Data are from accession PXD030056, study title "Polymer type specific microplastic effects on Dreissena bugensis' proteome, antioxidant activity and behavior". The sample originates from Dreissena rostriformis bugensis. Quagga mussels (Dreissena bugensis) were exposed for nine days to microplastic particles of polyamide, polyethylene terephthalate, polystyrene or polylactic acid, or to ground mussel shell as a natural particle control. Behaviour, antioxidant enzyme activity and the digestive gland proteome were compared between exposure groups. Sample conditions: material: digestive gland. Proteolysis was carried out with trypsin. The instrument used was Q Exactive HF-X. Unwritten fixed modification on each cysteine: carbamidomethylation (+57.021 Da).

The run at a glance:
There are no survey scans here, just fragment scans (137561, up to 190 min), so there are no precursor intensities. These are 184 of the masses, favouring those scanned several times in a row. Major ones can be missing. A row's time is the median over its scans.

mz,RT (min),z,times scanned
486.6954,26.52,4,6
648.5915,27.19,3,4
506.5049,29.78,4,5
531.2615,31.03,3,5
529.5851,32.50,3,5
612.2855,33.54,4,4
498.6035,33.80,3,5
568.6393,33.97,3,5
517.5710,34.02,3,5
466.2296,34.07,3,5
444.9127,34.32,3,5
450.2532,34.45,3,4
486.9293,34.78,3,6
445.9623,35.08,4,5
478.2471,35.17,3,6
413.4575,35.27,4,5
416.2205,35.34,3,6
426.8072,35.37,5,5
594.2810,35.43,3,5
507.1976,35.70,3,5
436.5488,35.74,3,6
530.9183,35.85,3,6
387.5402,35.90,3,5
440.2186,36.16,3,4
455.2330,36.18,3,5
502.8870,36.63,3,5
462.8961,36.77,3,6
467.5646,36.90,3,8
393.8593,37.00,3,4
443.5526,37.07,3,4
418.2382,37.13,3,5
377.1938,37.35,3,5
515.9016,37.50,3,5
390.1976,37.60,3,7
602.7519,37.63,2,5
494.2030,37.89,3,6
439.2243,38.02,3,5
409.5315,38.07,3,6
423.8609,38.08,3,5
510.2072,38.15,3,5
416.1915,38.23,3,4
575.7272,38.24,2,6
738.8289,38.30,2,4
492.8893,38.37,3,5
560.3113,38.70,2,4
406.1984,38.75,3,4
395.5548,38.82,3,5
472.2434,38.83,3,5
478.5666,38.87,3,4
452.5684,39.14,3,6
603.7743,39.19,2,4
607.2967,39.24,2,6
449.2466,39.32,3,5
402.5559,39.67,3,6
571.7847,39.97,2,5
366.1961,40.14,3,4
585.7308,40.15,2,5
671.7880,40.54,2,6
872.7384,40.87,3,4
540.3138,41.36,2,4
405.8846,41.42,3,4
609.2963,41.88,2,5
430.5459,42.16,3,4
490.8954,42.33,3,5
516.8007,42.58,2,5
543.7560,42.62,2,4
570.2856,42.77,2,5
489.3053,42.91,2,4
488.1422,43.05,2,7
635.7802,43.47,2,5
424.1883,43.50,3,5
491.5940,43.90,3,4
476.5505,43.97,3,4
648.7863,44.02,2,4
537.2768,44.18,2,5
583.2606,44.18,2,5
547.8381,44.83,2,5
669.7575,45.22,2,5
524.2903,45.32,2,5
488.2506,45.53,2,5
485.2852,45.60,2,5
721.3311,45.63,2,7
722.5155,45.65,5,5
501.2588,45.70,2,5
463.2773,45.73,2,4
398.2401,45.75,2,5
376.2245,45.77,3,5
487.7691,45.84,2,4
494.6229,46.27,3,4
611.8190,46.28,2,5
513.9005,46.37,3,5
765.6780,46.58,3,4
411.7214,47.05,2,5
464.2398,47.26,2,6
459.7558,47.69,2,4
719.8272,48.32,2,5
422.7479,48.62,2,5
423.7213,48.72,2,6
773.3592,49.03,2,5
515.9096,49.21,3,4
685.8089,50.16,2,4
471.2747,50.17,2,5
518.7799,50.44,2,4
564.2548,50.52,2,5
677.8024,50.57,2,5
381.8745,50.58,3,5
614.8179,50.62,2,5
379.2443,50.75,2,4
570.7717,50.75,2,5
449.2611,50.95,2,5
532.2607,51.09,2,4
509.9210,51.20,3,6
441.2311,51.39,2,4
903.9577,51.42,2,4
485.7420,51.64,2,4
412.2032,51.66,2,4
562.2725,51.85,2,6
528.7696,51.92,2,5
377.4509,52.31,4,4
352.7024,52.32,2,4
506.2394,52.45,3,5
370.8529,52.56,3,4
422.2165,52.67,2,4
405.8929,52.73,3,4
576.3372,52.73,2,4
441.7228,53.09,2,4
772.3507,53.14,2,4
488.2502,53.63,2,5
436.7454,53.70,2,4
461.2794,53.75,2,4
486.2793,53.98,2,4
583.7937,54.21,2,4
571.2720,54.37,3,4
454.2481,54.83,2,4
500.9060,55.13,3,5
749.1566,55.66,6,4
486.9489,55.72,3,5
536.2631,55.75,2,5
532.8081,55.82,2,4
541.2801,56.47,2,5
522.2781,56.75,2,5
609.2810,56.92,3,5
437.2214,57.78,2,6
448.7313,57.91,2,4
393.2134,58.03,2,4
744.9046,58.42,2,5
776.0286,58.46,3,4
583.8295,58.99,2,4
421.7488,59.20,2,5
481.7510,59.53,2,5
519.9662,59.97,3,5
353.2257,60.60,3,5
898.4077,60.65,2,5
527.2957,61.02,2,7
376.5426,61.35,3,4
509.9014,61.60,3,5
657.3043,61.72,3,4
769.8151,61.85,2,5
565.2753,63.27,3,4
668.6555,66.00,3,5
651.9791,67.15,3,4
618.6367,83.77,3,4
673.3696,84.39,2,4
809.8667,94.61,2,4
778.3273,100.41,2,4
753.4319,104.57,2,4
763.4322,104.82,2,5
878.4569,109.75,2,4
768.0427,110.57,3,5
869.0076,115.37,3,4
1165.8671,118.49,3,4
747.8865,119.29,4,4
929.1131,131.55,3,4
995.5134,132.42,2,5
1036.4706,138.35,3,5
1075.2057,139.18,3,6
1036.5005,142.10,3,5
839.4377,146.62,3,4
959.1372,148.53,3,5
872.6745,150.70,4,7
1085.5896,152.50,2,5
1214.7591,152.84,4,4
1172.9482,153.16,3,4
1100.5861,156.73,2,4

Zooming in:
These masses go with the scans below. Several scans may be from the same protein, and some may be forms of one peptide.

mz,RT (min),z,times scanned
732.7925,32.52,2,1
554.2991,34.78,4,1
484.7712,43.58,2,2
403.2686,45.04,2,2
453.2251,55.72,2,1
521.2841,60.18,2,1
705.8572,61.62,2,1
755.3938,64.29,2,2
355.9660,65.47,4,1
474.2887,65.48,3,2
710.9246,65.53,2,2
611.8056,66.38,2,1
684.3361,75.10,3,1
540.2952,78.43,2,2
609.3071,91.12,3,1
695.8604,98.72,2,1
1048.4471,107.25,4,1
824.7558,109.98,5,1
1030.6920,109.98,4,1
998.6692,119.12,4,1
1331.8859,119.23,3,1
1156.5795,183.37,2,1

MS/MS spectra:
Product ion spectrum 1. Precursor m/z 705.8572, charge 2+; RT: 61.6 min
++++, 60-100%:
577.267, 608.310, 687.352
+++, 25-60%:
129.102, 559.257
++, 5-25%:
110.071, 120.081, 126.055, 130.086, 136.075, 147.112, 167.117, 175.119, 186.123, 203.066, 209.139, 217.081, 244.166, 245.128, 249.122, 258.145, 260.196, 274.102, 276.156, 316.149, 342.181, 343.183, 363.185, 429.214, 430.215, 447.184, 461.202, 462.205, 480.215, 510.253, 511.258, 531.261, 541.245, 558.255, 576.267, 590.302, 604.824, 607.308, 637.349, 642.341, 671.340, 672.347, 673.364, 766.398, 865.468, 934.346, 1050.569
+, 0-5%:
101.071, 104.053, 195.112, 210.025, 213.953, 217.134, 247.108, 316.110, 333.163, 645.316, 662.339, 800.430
Fragment matches: immonium F (120.081); y1-H2O+ (129.102); y1-NH3+ (130.086); y1+ (147.112); b2+ (203.066); y2+ (260.196); b3+ (274.102); b11++ (576.267); y11++ (604.824); y5+ (637.349); b7+ (645.316); y12++ (662.339); y6+ (766.398); y7+ (865.468); y9+ (1050.569)
Top candidate: SDASGKVEFTELK
Probability: 0.99
Source protein: Actin-modulator (DPMN_005511, A0A9D4MQI3, Dreissena polymorpha)

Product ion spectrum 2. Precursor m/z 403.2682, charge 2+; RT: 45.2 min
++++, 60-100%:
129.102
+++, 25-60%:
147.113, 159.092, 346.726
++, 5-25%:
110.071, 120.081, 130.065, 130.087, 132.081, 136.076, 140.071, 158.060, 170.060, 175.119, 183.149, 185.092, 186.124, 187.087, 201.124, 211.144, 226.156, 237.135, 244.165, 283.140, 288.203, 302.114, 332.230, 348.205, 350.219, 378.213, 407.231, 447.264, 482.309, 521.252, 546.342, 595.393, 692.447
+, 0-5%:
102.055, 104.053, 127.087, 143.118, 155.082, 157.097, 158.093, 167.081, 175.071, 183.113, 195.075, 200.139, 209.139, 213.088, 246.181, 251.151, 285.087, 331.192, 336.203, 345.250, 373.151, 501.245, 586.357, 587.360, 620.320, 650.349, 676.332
Fragment matches: immonium H (110.071); y1-H2O+ (129.102); y1-NH3+ (130.087); y1+ (147.113); a2+ (183.149); b2+ (211.144); y2+ (246.181); int HVV (336.203); y3+ (345.250); y6++ (346.726); int PIH (348.205); int IHV (350.219); y4+ (482.309); int PIHVV (546.342); y5+ (595.393); y6+ (692.447)
Top candidate: LPIHVVK
Probability: 0.99
Source protein: Actin-modulator (DPMN_005511, A0A9D4MQI3, Dreissena polymorpha)

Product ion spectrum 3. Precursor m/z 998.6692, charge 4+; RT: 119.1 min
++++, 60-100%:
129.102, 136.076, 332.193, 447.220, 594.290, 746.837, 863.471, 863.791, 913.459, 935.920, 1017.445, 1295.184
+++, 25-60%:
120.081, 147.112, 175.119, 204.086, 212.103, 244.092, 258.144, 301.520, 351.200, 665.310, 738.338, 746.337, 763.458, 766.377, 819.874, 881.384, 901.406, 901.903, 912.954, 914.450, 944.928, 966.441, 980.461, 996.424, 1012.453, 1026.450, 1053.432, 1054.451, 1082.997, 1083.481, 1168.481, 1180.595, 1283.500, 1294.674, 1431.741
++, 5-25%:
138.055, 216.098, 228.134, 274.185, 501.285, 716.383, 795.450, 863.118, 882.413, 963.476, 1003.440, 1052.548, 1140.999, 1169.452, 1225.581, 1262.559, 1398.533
Fragment matches: immonium F (120.081); a2+ (129.102); immonium Y (136.076); y1+ (147.112); b3+ (258.144); y3+ (332.193); b7+ (738.338); b14++ (746.337); b14++ iso1 (746.837); b15++ (819.874); b16++ (901.406); b16++ iso1 (901.903); b17-H2O++ (935.920); b17++ (944.928); b18-H2O++ (1017.445); b18++ (1026.450); b19++ (1082.997); b12+ (1225.581)
Top candidate: GVTVDEHSISEAHEFYSYLQEDADDDGDDTDFGGQK
Probability: 0.90
Source protein: Actin-modulator (DPMN_005511, A0A9D4MQI3, Dreissena polymorpha)

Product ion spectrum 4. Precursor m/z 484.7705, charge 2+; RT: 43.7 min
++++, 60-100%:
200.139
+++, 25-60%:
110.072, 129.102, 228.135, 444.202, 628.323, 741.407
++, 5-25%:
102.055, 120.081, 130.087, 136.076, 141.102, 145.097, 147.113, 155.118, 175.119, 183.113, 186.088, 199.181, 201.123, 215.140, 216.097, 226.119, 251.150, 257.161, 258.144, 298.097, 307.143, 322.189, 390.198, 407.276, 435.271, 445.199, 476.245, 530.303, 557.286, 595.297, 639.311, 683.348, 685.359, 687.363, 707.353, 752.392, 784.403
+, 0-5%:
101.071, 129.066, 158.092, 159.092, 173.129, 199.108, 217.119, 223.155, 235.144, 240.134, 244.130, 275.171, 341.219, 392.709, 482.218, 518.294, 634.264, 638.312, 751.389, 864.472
Fragment matches: immonium H (110.072); y1-H2O+ (129.102); y1-NH3+ (130.087); y1+ (147.113); a2+ (200.139); int LH-CO (223.155); b2+ (228.135); int LH (251.150); int HC (298.097); y2+ (307.143); int ALH (322.189); b3+ (341.219); int IALH (435.271); y3+ (444.202); int ALHC (482.218); y4+ (557.286); y5+ (628.323); y6+ (741.407)
Top candidate: NIIALHCK
Probability: 0.95
Source protein: Phosphatidylinositol-3,4,5-trisphosphate 3-phosphatase (DPMN_116362, A0A9D4KMZ4, Dreissena polymorpha)

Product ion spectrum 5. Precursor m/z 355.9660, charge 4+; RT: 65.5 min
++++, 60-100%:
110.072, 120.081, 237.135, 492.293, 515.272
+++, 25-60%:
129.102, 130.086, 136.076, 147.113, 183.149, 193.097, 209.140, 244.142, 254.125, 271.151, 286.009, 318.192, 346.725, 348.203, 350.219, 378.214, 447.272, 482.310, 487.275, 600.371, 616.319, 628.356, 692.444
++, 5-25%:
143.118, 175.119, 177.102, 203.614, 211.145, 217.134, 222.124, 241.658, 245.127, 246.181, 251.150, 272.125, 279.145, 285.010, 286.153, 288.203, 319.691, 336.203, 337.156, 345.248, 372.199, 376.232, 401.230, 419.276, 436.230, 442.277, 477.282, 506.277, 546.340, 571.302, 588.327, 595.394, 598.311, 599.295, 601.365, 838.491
Relative to scan 2, the neutral mass is about 615.31 Da heavier. Recurring here: that scan's y1+, y2+, y3+, y4+, y5+, y6+ and y6++.
Fragment matches: immonium H (110.072); immonium F (120.081); y1-H2O+ (129.102); y1-NH3+ (130.086); y1+ (147.113); y4++ (241.658); y2+ (246.181); int HVV (336.203); y3+ (345.248); y6++ (346.725); int PIH (348.203); int IHV (350.219); b3+ (372.199); int RPF (401.230); int PIHV (447.272); y4+ (482.310); int NRPF (515.272); int PIHVV (546.340); a5+ (588.327); y5+ (595.394); b5-H2O+ (598.311); b5-NH3+ (599.295); b5+ (616.319); y6+ (692.444)
Top candidate: TNRPFLPIHVVK
Probability: 0.99
Source protein: Actin-modulator (DPMN_005511, A0A9D4MQI3, Dreissena polymorpha)

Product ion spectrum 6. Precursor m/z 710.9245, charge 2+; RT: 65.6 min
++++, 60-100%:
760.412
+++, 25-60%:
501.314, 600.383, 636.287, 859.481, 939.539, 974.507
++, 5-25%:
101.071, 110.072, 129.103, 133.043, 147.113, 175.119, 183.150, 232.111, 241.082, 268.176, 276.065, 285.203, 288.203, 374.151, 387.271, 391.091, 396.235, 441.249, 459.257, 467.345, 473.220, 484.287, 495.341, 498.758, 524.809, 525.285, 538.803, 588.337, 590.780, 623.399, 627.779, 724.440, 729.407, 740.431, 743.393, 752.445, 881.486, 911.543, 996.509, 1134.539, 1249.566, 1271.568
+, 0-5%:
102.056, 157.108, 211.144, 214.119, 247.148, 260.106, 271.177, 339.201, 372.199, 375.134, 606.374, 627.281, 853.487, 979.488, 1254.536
Fragment matches: immonium H (110.072); y1-H2O+ (129.103); y1+ (147.113); b3+ (372.199); b9++ (538.803); b10++ (588.337); b6+ (729.407); a8+ (911.543); b8+ (939.539)
Top candidate: TNRPFLPIHVVK
Probability: 0.90
Source protein: Actin-modulator (DPMN_005511, A0A9D4MQI3, Dreissena polymorpha)

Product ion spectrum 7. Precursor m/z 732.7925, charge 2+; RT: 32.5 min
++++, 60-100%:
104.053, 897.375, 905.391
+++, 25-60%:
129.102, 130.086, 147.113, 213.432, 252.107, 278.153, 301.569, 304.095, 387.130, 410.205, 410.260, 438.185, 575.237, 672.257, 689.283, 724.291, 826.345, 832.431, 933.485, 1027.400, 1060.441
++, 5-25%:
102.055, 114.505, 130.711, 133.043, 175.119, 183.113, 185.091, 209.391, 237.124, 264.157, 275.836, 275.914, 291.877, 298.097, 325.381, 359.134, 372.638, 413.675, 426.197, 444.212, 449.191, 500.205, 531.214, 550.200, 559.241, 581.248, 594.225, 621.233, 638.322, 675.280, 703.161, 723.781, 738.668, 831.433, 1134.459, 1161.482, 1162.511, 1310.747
Fragment matches: immonium M (104.053); y1-H2O+ (129.102); y1-NH3+ (130.086); immonium C(cam) (133.043); y1+ (147.113); int HN (252.107); y2+ (278.153); int HC (298.097); b3+ (304.095); b4-H2O+ (387.130); y6++ (413.675); y3+ (438.185); y7++ (449.191); b5-H2O+ (550.200); y4+ (575.237); y9++ (581.248); b10++ (594.225); b6-H2O+ (621.233); y5-NH3+ (672.257); y11++ (675.280); y5+ (689.283); precursor-H2O++ (723.781); y6+ (826.345); y7+ (897.375); b9+ (1027.400); y8+ (1060.441); y9+ (1161.482)
Top candidate: N[Deamidated]GMTYAHNHCMK
Probability: 0.99
Source protein: Actin-modulator (DPMN_005511, A0A9D4MQI3, Dreissena polymorpha)

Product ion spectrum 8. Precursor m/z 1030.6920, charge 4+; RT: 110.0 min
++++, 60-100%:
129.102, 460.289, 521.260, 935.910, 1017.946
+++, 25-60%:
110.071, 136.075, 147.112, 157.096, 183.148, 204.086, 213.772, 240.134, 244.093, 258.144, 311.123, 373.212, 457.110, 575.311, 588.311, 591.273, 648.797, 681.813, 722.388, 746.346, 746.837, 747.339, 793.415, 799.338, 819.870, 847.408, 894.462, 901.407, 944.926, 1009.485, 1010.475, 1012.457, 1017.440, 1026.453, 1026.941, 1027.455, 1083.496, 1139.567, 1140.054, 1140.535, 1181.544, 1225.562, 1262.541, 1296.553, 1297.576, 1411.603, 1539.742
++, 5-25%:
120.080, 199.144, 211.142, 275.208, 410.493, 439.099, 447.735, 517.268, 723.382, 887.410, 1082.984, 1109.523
Relative to scan 3, the neutral mass is about 128.09 Da heavier. Shared peaks include that scan's b12+, b14++, b15++, b16++, b17++, b18++, b19++ and y1+. Shifted by that mass: scan 3's y3+ to 460.289 (y4+ here).
Fragment matches: immonium H (110.071); immonium F (120.080); a2+ (129.102); immonium Y (136.075); y1+ (147.112); b2+ (157.096); b3-H2O+ (240.134); b3+ (258.144); y2+ (275.208); y4+ (460.289); b13++ (681.813); b14++ (746.346); b15++ (819.870); b16++ (901.407); b17-H2O++ (935.910); b17++ (944.926); b18-H2O++ (1017.440); b18-H2O++ iso1 (1017.946); b18++ (1026.453); b19++ (1082.984); b12+ (1225.562)
Top candidate: GVTVDEHSISEAHEFYSYLQEDADDDGDDTDFGGQKK
Probability: 0.90
Source protein: Actin-modulator (DPMN_005511, A0A9D4MQI3, Dreissena polymorpha)

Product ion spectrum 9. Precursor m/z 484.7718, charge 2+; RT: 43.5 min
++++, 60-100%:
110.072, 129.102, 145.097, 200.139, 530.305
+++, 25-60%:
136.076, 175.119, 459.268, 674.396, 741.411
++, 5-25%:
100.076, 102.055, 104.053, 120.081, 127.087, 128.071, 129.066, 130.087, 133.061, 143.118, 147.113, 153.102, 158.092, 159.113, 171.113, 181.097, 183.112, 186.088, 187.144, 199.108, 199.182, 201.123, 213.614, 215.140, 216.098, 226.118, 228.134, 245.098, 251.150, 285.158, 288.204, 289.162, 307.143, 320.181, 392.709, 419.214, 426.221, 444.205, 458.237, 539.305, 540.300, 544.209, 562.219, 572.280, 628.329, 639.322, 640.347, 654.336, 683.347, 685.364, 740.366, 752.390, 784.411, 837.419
The same precursor as scan 4 and at about the same time. Recurring here: scan 4's b2+, y1+, y2+, y3+, y5+ and y6+.
Fragment matches: immonium H (110.072); y1-H2O+ (129.102); y1-NH3+ (130.087); y1+ (147.113); a2+ (200.139); b2+ (228.134); y2+ (307.143); y3+ (444.205); y5+ (628.329); y6+ (741.411)
Top candidate: NIIALHCK
Probability: 0.75
Source protein: Phosphatidylinositol-3,4,5-trisphosphate 3-phosphatase (DPMN_116362, A0A9D4KMZ4, Dreissena polymorpha), if the peptide is right

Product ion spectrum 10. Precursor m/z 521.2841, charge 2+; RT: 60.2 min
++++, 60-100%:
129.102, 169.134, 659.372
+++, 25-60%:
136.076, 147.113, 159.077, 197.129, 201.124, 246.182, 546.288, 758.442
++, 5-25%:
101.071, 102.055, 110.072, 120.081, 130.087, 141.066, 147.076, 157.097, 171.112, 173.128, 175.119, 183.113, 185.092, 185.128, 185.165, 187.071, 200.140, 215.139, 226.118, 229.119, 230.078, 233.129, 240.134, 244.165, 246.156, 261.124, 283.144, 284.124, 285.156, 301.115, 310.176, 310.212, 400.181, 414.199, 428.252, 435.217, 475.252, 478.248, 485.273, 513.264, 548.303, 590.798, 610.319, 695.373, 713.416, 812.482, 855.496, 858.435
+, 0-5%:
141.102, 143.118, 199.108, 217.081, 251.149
Fragment matches: y1-H2O+ (129.102); y1-NH3+ (130.087); y1+ (147.113); a2+ (159.077); b2+ (187.071); y2+ (246.182); b3+ (284.124); int AND (301.115); int PVI (310.212); int ANDV (400.181); int IAND (414.199); y8++ (428.252); y4+ (475.252); y5+ (546.288); int PVIAND (610.319); y6+ (659.372); y7+ (758.442); y8+ (855.496)
Top candidate: DAPVIANDVK
Probability: 0.99
Source protein: Phosphatidylinositol-3,4,5-trisphosphate 3-phosphatase (DPMN_116362, A0A9D4KMZ4, Dreissena polymorpha)

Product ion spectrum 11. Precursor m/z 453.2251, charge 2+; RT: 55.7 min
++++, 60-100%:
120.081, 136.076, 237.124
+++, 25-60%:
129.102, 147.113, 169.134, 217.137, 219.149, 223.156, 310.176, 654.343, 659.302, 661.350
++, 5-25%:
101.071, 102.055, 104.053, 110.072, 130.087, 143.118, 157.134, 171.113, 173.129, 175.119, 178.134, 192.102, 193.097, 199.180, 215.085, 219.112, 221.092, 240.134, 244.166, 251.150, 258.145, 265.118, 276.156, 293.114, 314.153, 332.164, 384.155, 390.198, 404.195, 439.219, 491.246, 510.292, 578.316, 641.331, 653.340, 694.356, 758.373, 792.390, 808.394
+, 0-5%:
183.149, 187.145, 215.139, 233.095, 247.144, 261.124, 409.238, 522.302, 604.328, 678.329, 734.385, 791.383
Fragment matches: immonium E (102.055); immonium F (120.081); y1-H2O+ (129.102); y1-NH3+ (130.087); immonium Y (136.076); y1+ (147.113); a2+ (219.149); b2+ (247.144); y2-H2O+ (258.145); y2+ (276.156); int GYY (384.155); y3+ (439.219); y5+ (659.302); y6+ (758.373)
Top candidate: FVGYYEK
Probability: 0.85
Source protein: Phosphatidylinositol-3,4,5-trisphosphate 3-phosphatase (DPMN_116362, A0A9D4KMZ4, Dreissena polymorpha)

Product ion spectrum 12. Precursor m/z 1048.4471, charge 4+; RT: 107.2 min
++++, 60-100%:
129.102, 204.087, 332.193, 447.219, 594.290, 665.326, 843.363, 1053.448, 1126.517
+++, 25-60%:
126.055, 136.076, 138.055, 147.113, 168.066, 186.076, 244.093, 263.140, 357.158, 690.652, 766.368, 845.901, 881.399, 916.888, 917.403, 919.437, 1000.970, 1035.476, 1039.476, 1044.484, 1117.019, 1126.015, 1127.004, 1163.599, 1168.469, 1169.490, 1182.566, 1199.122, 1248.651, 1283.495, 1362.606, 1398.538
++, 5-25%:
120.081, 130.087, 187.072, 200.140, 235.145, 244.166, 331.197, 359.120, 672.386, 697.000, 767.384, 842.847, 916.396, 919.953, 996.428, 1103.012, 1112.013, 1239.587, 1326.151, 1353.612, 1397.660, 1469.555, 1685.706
Compared with scan 3, this peptide measures about 199.11 Da heavier. Recurring here: scan 3's y1+ and y3+. Shifted by that mass, divided by the ion's charge: scan 3's b14++ to 845.901 (b16++ here), b15++ to 919.437 (b17++ here), b16++ to 1000.970 (b18++ here), b17++ to 1044.484 (b19++ here), b18++ to 1126.015 (b20++ here).
Fragment matches: b3-H2O++ (120.081); y1-H2O+ (129.102); y1-NH3+ (130.087); immonium Y (136.076); y1+ (147.113); b2+ (200.140); y3+ (332.193); b16++ (845.901); b17++ (919.437); b18++ (1000.970); b19-H2O++ (1035.476); b19++ (1044.484); b20-H2O++ (1117.019); b20++ (1126.015); b20++ iso1 (1126.517); y21-H2O++ (1168.469); b21++ (1182.566)
Top candidate: AKGVTVDEHSISEAHEFYSYLQEDADDDGDDTDFGGQK
Probability: 0.60
Source protein: Actin-modulator (DPMN_005511, A0A9D4MQI3, Dreissena polymorpha), if the peptide is right

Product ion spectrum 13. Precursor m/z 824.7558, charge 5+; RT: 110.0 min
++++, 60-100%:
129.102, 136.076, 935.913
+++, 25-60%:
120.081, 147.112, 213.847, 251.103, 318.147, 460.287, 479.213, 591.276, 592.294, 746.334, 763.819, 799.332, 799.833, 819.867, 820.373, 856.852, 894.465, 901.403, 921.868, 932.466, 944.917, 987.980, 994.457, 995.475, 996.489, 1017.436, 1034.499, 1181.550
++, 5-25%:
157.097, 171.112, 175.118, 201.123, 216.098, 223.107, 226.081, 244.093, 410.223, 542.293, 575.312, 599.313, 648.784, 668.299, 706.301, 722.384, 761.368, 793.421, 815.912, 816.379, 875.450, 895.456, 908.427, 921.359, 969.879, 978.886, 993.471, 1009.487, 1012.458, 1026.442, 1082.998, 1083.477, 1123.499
The same neutral mass as scan 8, in a different charge state and at about the same time. The peaks in common include that scan's b14++, b15++, b16++, b17++, b18++, b19++, y1+ and y4+.
Fragment matches: immonium F (120.081); a2+ (129.102); immonium Y (136.076); y1+ (147.112); b2+ (157.097); y4+ (460.287); b14++ (746.334); b15++ (819.867); b15++ iso1 (820.373); b16++ (901.403); b17-H2O++ (935.913); b17++ (944.917); y18-NH3++ (969.879); y9+ (995.475); b18-H2O++ (1017.436); b18++ (1026.442); b19++ (1082.998)
Top candidate: GVTVDEHSISEAHEFYSYLQEDADDDGDDTDFGGQKK
Probability: 0.90
Source protein: Actin-modulator (DPMN_005511, A0A9D4MQI3, Dreissena polymorpha)

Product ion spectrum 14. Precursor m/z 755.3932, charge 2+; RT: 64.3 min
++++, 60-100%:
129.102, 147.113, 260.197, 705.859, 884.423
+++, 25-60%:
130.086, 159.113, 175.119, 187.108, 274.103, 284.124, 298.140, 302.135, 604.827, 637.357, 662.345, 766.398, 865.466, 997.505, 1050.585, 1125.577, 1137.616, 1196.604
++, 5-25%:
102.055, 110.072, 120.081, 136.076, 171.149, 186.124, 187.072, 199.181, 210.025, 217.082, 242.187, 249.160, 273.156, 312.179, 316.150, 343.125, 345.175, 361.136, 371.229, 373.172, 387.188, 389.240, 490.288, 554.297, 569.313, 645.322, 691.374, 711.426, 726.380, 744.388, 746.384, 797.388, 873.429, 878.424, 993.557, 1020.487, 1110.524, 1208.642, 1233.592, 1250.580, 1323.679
Against scan 1, the neutral mass is about 99.07 Da heavier. Recurring here: scan 1's y1+, y2+, y5+, y6+, y7+, y9+, y11++ and y12++. Shifted by that mass: that scan's b2+ to 302.135 (b3+ here), b3+ to 373.172 (b4+ here), b7+ to 744.388 (b8+ here).
Fragment matches: immonium E (102.055); immonium F (120.081); y1-H2O+ (129.102); y1-NH3+ (130.086); y1+ (147.113); a2+ (159.113); int GK (186.124); int DA (187.072); b2+ (187.108); y2-H2O+ (242.187); y2+ (260.197); int SGK (273.156); int SDA (274.103); b3-H2O+ (284.124); b3+ (302.135); a4+ (345.175); int SDAS (361.136); y3-H2O+ (371.229); b4+ (373.172); y3+ (389.240); y4+ (490.288); y10++ (569.313); y11++ (604.827); y5+ (637.357); b7+ (645.322); y12++ (662.345); y13++ (705.859); b8-H2O+ (726.380); b8+ (744.388); precursor-H2O++ (746.384); y6+ (766.398); y7+ (865.466); b9+ (873.429); y8+ (993.557); y9+ (1050.585); y10+ (1137.616); y11+ (1208.642); b12+ (1250.580); y12+ (1323.679)
Top candidate: VSDASGKVEFTELK
Probability: 0.99
Source protein: Actin-modulator (DPMN_005511, A0A9D4MQI3, Dreissena polymorpha)
Likely co-fragmented peptide: DTVAQLSNEEIHR (2+, m/z 756.38): y1+ (175.119); b2+ (217.082); y2+ (312.179); b3+ (316.150); b4+ (387.188); y6+ (797.388); y7+ (884.423); y8+ (997.505); y10+ (1196.604)

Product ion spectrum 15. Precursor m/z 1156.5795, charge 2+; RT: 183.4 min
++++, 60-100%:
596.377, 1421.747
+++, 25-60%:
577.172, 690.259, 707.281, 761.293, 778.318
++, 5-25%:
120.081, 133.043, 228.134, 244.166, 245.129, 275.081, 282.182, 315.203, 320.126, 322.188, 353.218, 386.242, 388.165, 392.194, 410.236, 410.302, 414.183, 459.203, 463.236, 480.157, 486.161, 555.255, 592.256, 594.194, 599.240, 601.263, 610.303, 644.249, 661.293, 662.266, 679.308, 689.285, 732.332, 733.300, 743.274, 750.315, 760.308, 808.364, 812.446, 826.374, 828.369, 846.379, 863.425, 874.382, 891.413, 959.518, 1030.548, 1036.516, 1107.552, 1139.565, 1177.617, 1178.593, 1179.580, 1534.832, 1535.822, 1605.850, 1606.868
Fragment matches: -
Top candidate: not identified

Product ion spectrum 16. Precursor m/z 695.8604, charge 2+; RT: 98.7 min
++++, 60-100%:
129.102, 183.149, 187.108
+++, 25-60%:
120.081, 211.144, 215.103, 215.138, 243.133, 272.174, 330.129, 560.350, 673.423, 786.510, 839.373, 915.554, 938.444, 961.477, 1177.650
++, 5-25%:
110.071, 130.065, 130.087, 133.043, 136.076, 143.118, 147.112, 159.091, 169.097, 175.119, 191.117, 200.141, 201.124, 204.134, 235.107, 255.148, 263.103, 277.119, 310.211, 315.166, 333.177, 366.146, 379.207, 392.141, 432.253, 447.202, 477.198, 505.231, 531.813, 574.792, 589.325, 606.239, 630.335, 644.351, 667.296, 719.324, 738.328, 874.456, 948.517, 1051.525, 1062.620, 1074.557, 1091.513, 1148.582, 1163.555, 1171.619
Fragment matches: immonium F (120.081); y1+ (175.119); a2+ (191.117); y2-NH3+ (255.148); y2+ (272.174); y5+ (644.351); y7+ (874.456); y8+ (961.477); y9+ (1074.557); y10+ (1171.619)
Top candidate: FAPLSTEQMIPR via the M+1 peak
Probability: 0.99
Source protein: Activator 1 subunit 5 (DPMN_007242, A0A9D4MY50, Dreissena polymorpha)

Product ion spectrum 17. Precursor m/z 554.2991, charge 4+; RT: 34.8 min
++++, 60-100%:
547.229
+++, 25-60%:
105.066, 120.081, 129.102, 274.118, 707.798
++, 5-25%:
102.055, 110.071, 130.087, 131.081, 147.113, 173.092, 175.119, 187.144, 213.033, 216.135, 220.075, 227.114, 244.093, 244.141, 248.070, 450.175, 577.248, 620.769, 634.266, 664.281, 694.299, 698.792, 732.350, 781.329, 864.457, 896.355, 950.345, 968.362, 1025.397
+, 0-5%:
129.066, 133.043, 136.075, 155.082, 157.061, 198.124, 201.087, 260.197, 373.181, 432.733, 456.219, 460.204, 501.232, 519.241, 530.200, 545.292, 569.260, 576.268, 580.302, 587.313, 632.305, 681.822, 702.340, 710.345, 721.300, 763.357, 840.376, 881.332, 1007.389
Fragment matches: -
Top candidate: no peptide assigned
Several fragments fit a peptide of similar m/z: SCSSSKEDSFPCDR (3+, m/z 554.55): y1+ (175.119); b2+ (248.070); y3+ (450.175); y4+ (547.229); y5+ (694.299); y6+ (781.329); b8+ (881.332); y7+ (896.355); b9+ (968.362); y8+ (1025.397)

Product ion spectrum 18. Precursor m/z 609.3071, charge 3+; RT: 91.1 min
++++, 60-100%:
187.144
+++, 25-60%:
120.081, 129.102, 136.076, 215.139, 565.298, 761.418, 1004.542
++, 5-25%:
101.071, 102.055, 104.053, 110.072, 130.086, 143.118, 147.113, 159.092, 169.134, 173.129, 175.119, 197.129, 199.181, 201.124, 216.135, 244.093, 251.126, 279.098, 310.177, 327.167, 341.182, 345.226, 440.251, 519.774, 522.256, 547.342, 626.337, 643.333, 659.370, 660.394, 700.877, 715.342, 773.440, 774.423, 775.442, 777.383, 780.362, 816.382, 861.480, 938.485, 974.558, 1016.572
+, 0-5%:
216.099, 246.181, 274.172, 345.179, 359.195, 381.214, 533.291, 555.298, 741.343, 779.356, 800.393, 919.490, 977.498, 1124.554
Fragment matches: -
Top candidate: none found

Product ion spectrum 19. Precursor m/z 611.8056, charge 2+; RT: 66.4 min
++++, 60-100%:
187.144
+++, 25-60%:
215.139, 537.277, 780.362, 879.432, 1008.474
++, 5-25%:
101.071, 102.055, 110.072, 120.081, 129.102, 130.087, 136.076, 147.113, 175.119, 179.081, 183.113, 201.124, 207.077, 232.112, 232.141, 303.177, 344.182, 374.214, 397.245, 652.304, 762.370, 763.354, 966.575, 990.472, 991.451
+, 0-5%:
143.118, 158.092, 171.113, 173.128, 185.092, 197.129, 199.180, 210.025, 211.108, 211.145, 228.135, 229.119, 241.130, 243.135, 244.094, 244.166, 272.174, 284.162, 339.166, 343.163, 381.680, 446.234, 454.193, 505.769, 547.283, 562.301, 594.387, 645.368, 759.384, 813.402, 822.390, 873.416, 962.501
Fragment matches: -
Top candidate: no confident match

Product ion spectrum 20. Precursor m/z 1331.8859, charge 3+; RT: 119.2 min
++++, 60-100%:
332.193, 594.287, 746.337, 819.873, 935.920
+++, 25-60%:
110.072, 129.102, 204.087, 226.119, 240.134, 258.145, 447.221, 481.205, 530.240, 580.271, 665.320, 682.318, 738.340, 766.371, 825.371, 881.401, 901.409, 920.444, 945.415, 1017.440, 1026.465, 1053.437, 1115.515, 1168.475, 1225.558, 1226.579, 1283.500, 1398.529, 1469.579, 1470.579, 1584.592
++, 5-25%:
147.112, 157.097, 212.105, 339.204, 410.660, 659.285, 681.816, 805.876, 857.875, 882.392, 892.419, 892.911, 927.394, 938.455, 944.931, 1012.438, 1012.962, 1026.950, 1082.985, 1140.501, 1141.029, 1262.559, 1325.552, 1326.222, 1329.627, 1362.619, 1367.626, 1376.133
Fragment matches: immonium H (110.072); a2+ (129.102); y1+ (147.112); b2+ (157.097); b3-H2O+ (240.134); b3+ (258.145); y3+ (332.193); b4-H2O+ (339.204); int VDEH (481.205); b13++ (681.816); b13++ iso1 (682.318); b7+ (738.340); b14++ (746.337); b15++ (819.873); b8+ (825.371); b16++ (901.409); b9-H2O+ (920.444); b17-H2O++ (935.920); b9+ (938.455); b17++ (944.931); b18-H2O++ (1017.440); b18++ (1026.465); b19++ (1082.985); y21-H2O++ (1168.475); b12+ (1225.558); precursor-NH3+++ (1325.552); b13+ (1362.619)
Top candidate: GVTVDEHSISEAHEFYSYLQEDADDDGDDTDFGGQK via the M+2 peak
Probability: 0.65
Other possibilities: GVTVDEHSISEAHEFYSYLQ[Deamidated]EDADDDGDDTDFGGQK via the M+1 peak 0.20; GVTVDEHSISEAHEFYSYLQEDADDDGDDTDFGGQ[Deamidated]K via the M+1 peak 0.05
The 1 Da shift has two readings: isotope or deamidation.
Source protein: Actin-modulator (DPMN_005511, A0A9D4MQI3, Dreissena polymorpha)

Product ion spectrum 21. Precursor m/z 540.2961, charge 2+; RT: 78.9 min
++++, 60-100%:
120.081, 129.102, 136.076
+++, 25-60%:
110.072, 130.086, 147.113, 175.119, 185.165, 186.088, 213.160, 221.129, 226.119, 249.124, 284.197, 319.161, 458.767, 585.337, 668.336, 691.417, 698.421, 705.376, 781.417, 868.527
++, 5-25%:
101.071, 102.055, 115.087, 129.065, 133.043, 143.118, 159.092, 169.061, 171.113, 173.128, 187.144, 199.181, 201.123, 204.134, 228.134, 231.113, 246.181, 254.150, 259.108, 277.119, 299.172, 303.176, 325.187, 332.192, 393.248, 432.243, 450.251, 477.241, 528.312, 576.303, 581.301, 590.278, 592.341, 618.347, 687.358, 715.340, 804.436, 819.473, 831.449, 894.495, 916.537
Fragment matches: immonium Q (101.071); immonium F (120.081); b2-NH3+ (169.061); y1+ (175.119); b2+ (186.088); b3+ (299.172); y5+ (581.301); y6+ (668.336); y7+ (781.417); b8+ (804.436); y8+ (894.495)
Top candidate: GQILSFASTR
Probability: 0.90
Source protein: Activator 1 subunit 5 (DPMN_007242, A0A9D4MY50, Dreissena polymorpha)
Likely co-fragmented peptide: EFVSSVLDGK (2+, m/z 540.78): y1+ (147.113); y2+ (204.134); b2+ (277.119); y3+ (319.161); y4+ (432.243); y6+ (618.347); y7+ (705.376)

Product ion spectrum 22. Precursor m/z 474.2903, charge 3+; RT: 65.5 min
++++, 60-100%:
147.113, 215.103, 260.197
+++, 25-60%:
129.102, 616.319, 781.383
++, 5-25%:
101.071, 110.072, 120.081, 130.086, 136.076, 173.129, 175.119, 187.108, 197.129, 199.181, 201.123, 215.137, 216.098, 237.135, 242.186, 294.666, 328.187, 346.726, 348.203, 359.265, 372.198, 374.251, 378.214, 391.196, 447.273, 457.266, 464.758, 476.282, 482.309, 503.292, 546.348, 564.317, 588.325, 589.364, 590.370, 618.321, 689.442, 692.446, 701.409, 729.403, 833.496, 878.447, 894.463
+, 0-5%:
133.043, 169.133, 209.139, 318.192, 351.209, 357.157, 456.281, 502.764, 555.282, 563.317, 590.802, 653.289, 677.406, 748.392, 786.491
The same neutral mass as scan 5, at another charge and at about the same time. Shared peaks include that scan's b3+, b5+, y1+, y4+, y6+ and y6++.
Fragment matches: immonium H (110.072); immonium F (120.081); y1-H2O+ (129.102); y1-NH3+ (130.086); y1+ (147.113); y3++ (173.129); b2+ (216.098); y6++ (346.726); int PIH (348.203); b3+ (372.198); int PIHV (447.273); y4+ (482.309); a5+ (588.325); b5+ (616.319); y6+ (692.446); a6+ (701.409); b6+ (729.403)
Top candidate: TNRPFLPIHVVK
Probability: 0.90
Source protein: Actin-modulator (DPMN_005511, A0A9D4MQI3, Dreissena polymorpha)
Likely co-fragmented peptide: ELASQIYDEARK (3+, m/z 474.91): y3+ (374.251); y4+ (503.292); y5+ (618.321); y6+ (781.383); y7+ (894.463)

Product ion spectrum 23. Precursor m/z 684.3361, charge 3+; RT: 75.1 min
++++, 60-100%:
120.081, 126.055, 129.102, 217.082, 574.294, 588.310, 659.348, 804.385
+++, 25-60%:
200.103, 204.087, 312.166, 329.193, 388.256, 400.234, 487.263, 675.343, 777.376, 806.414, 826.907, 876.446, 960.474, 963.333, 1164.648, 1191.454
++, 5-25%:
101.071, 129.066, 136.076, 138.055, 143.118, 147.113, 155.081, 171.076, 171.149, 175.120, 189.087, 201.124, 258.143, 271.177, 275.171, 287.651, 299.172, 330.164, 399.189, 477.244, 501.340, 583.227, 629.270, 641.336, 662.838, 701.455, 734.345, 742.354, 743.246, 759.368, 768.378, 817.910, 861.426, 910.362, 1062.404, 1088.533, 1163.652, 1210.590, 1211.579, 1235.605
Fragment matches: immonium Q (101.071); immonium F (120.081); y1+ (175.120); a2+ (189.087); b2+ (217.082); y5++ (287.651); b3+ (330.164); b4-H2O+ (399.189); y4+ (477.244); y5+ (574.294); y6+ (675.343); y14-H2O++ (759.368); y14++ (768.378); y7+ (804.385); y15++ (817.910); y16++ (861.426); y9+ (960.474); y10+ (1088.533); y11+ (1235.605)
Top candidate: TDLSVGS[Formyl]KFQGVETPSQSR
Probability: 0.85
Source protein: Phosphatidylinositol-3,4,5-trisphosphate 3-phosphatase (DPMN_116362, A0A9D4KMZ4, Dreissena polymorpha)

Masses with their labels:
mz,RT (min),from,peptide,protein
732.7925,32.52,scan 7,N[Deamidated]GMTYAHNHCMK,Actin-modulator (A0A9D4MQI3)
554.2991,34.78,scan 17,unknown,-
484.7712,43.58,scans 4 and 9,NIIALHCK,"Phosphatidylinositol-3,4,5-trisphosphate 3-phosphatase (A0A9D4KMZ4)"
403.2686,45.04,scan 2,LPIHVVK,Actin-modulator (A0A9D4MQI3)
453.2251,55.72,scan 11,FVGYYEK,"Phosphatidylinositol-3,4,5-trisphosphate 3-phosphatase (A0A9D4KMZ4)"
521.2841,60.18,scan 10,DAPVIANDVK,"Phosphatidylinositol-3,4,5-trisphosphate 3-phosphatase (A0A9D4KMZ4)"
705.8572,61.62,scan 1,SDASGKVEFTELK,Actin-modulator (A0A9D4MQI3)
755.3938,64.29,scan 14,VSDASGKVEFTELK,Actin-modulator (A0A9D4MQI3)
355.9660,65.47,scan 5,TNRPFLPIHVVK,Actin-modulator (A0A9D4MQI3)
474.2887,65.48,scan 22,TNRPFLPIHVVK,Actin-modulator (A0A9D4MQI3)
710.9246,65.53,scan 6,TNRPFLPIHVVK,Actin-modulator (A0A9D4MQI3)
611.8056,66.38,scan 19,unknown,-
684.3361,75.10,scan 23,TDLSVGS[Formyl]KFQGVETPSQSR,"Phosphatidylinositol-3,4,5-trisphosphate 3-phosphatase (A0A9D4KMZ4)"
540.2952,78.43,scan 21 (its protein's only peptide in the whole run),GQILSFASTR,Activator 1 subunit 5 (A0A9D4MY50) (rests on one peptide)
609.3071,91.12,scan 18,unknown,-
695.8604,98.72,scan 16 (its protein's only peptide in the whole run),FAPLSTEQMIPR via the M+1 peak,Activator 1 subunit 5 (A0A9D4MY50) (rests on one peptide)
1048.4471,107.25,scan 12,AKGVTVDEHSISEAHEFYSYLQEDADDDGDDTDFGGQK (uncertain),"Actin-modulator (A0A9D4MQI3), if the peptide is right"
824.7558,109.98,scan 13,GVTVDEHSISEAHEFYSYLQEDADDDGDDTDFGGQKK,Actin-modulator (A0A9D4MQI3)
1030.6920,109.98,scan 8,GVTVDEHSISEAHEFYSYLQEDADDDGDDTDFGGQKK,Actin-modulator (A0A9D4MQI3)
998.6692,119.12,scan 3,GVTVDEHSISEAHEFYSYLQEDADDDGDDTDFGGQK,Actin-modulator (A0A9D4MQI3)
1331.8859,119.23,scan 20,GVTVDEHSISEAHEFYSYLQEDADDDGDDTDFGGQK via the M+2 peak (uncertain),Actin-modulator (A0A9D4MQI3)
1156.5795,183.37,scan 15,unknown,-

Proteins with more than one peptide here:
- Scans 1, 2, 3, 5, 6, 7, 8, 13, 14, 20 and 22: 7 peptides of Actin-modulator (DPMN_005511, A0A9D4MQI3, Dreissena polymorpha). These scans cover residues 299-335, 339-352 and 390-413 of its 427 residues. Scan 12 may belong here too.
- Scans 4, 10, 11 and 23: 4 peptides of Phosphatidylinositol-3,4,5-trisphosphate 3-phosphatase (DPMN_116362, A0A9D4KMZ4, Dreissena polymorpha). These scans cover residues 335-342, 377-402 and 477-486 of its 554 residues. Scan 9 may belong here too.
- Scans 16 and 21: 2 peptides of Activator 1 subunit 5 (DPMN_007242, A0A9D4MY50, Dreissena polymorpha). These scans cover residues 95-104 and 166-177 of its 333 residues.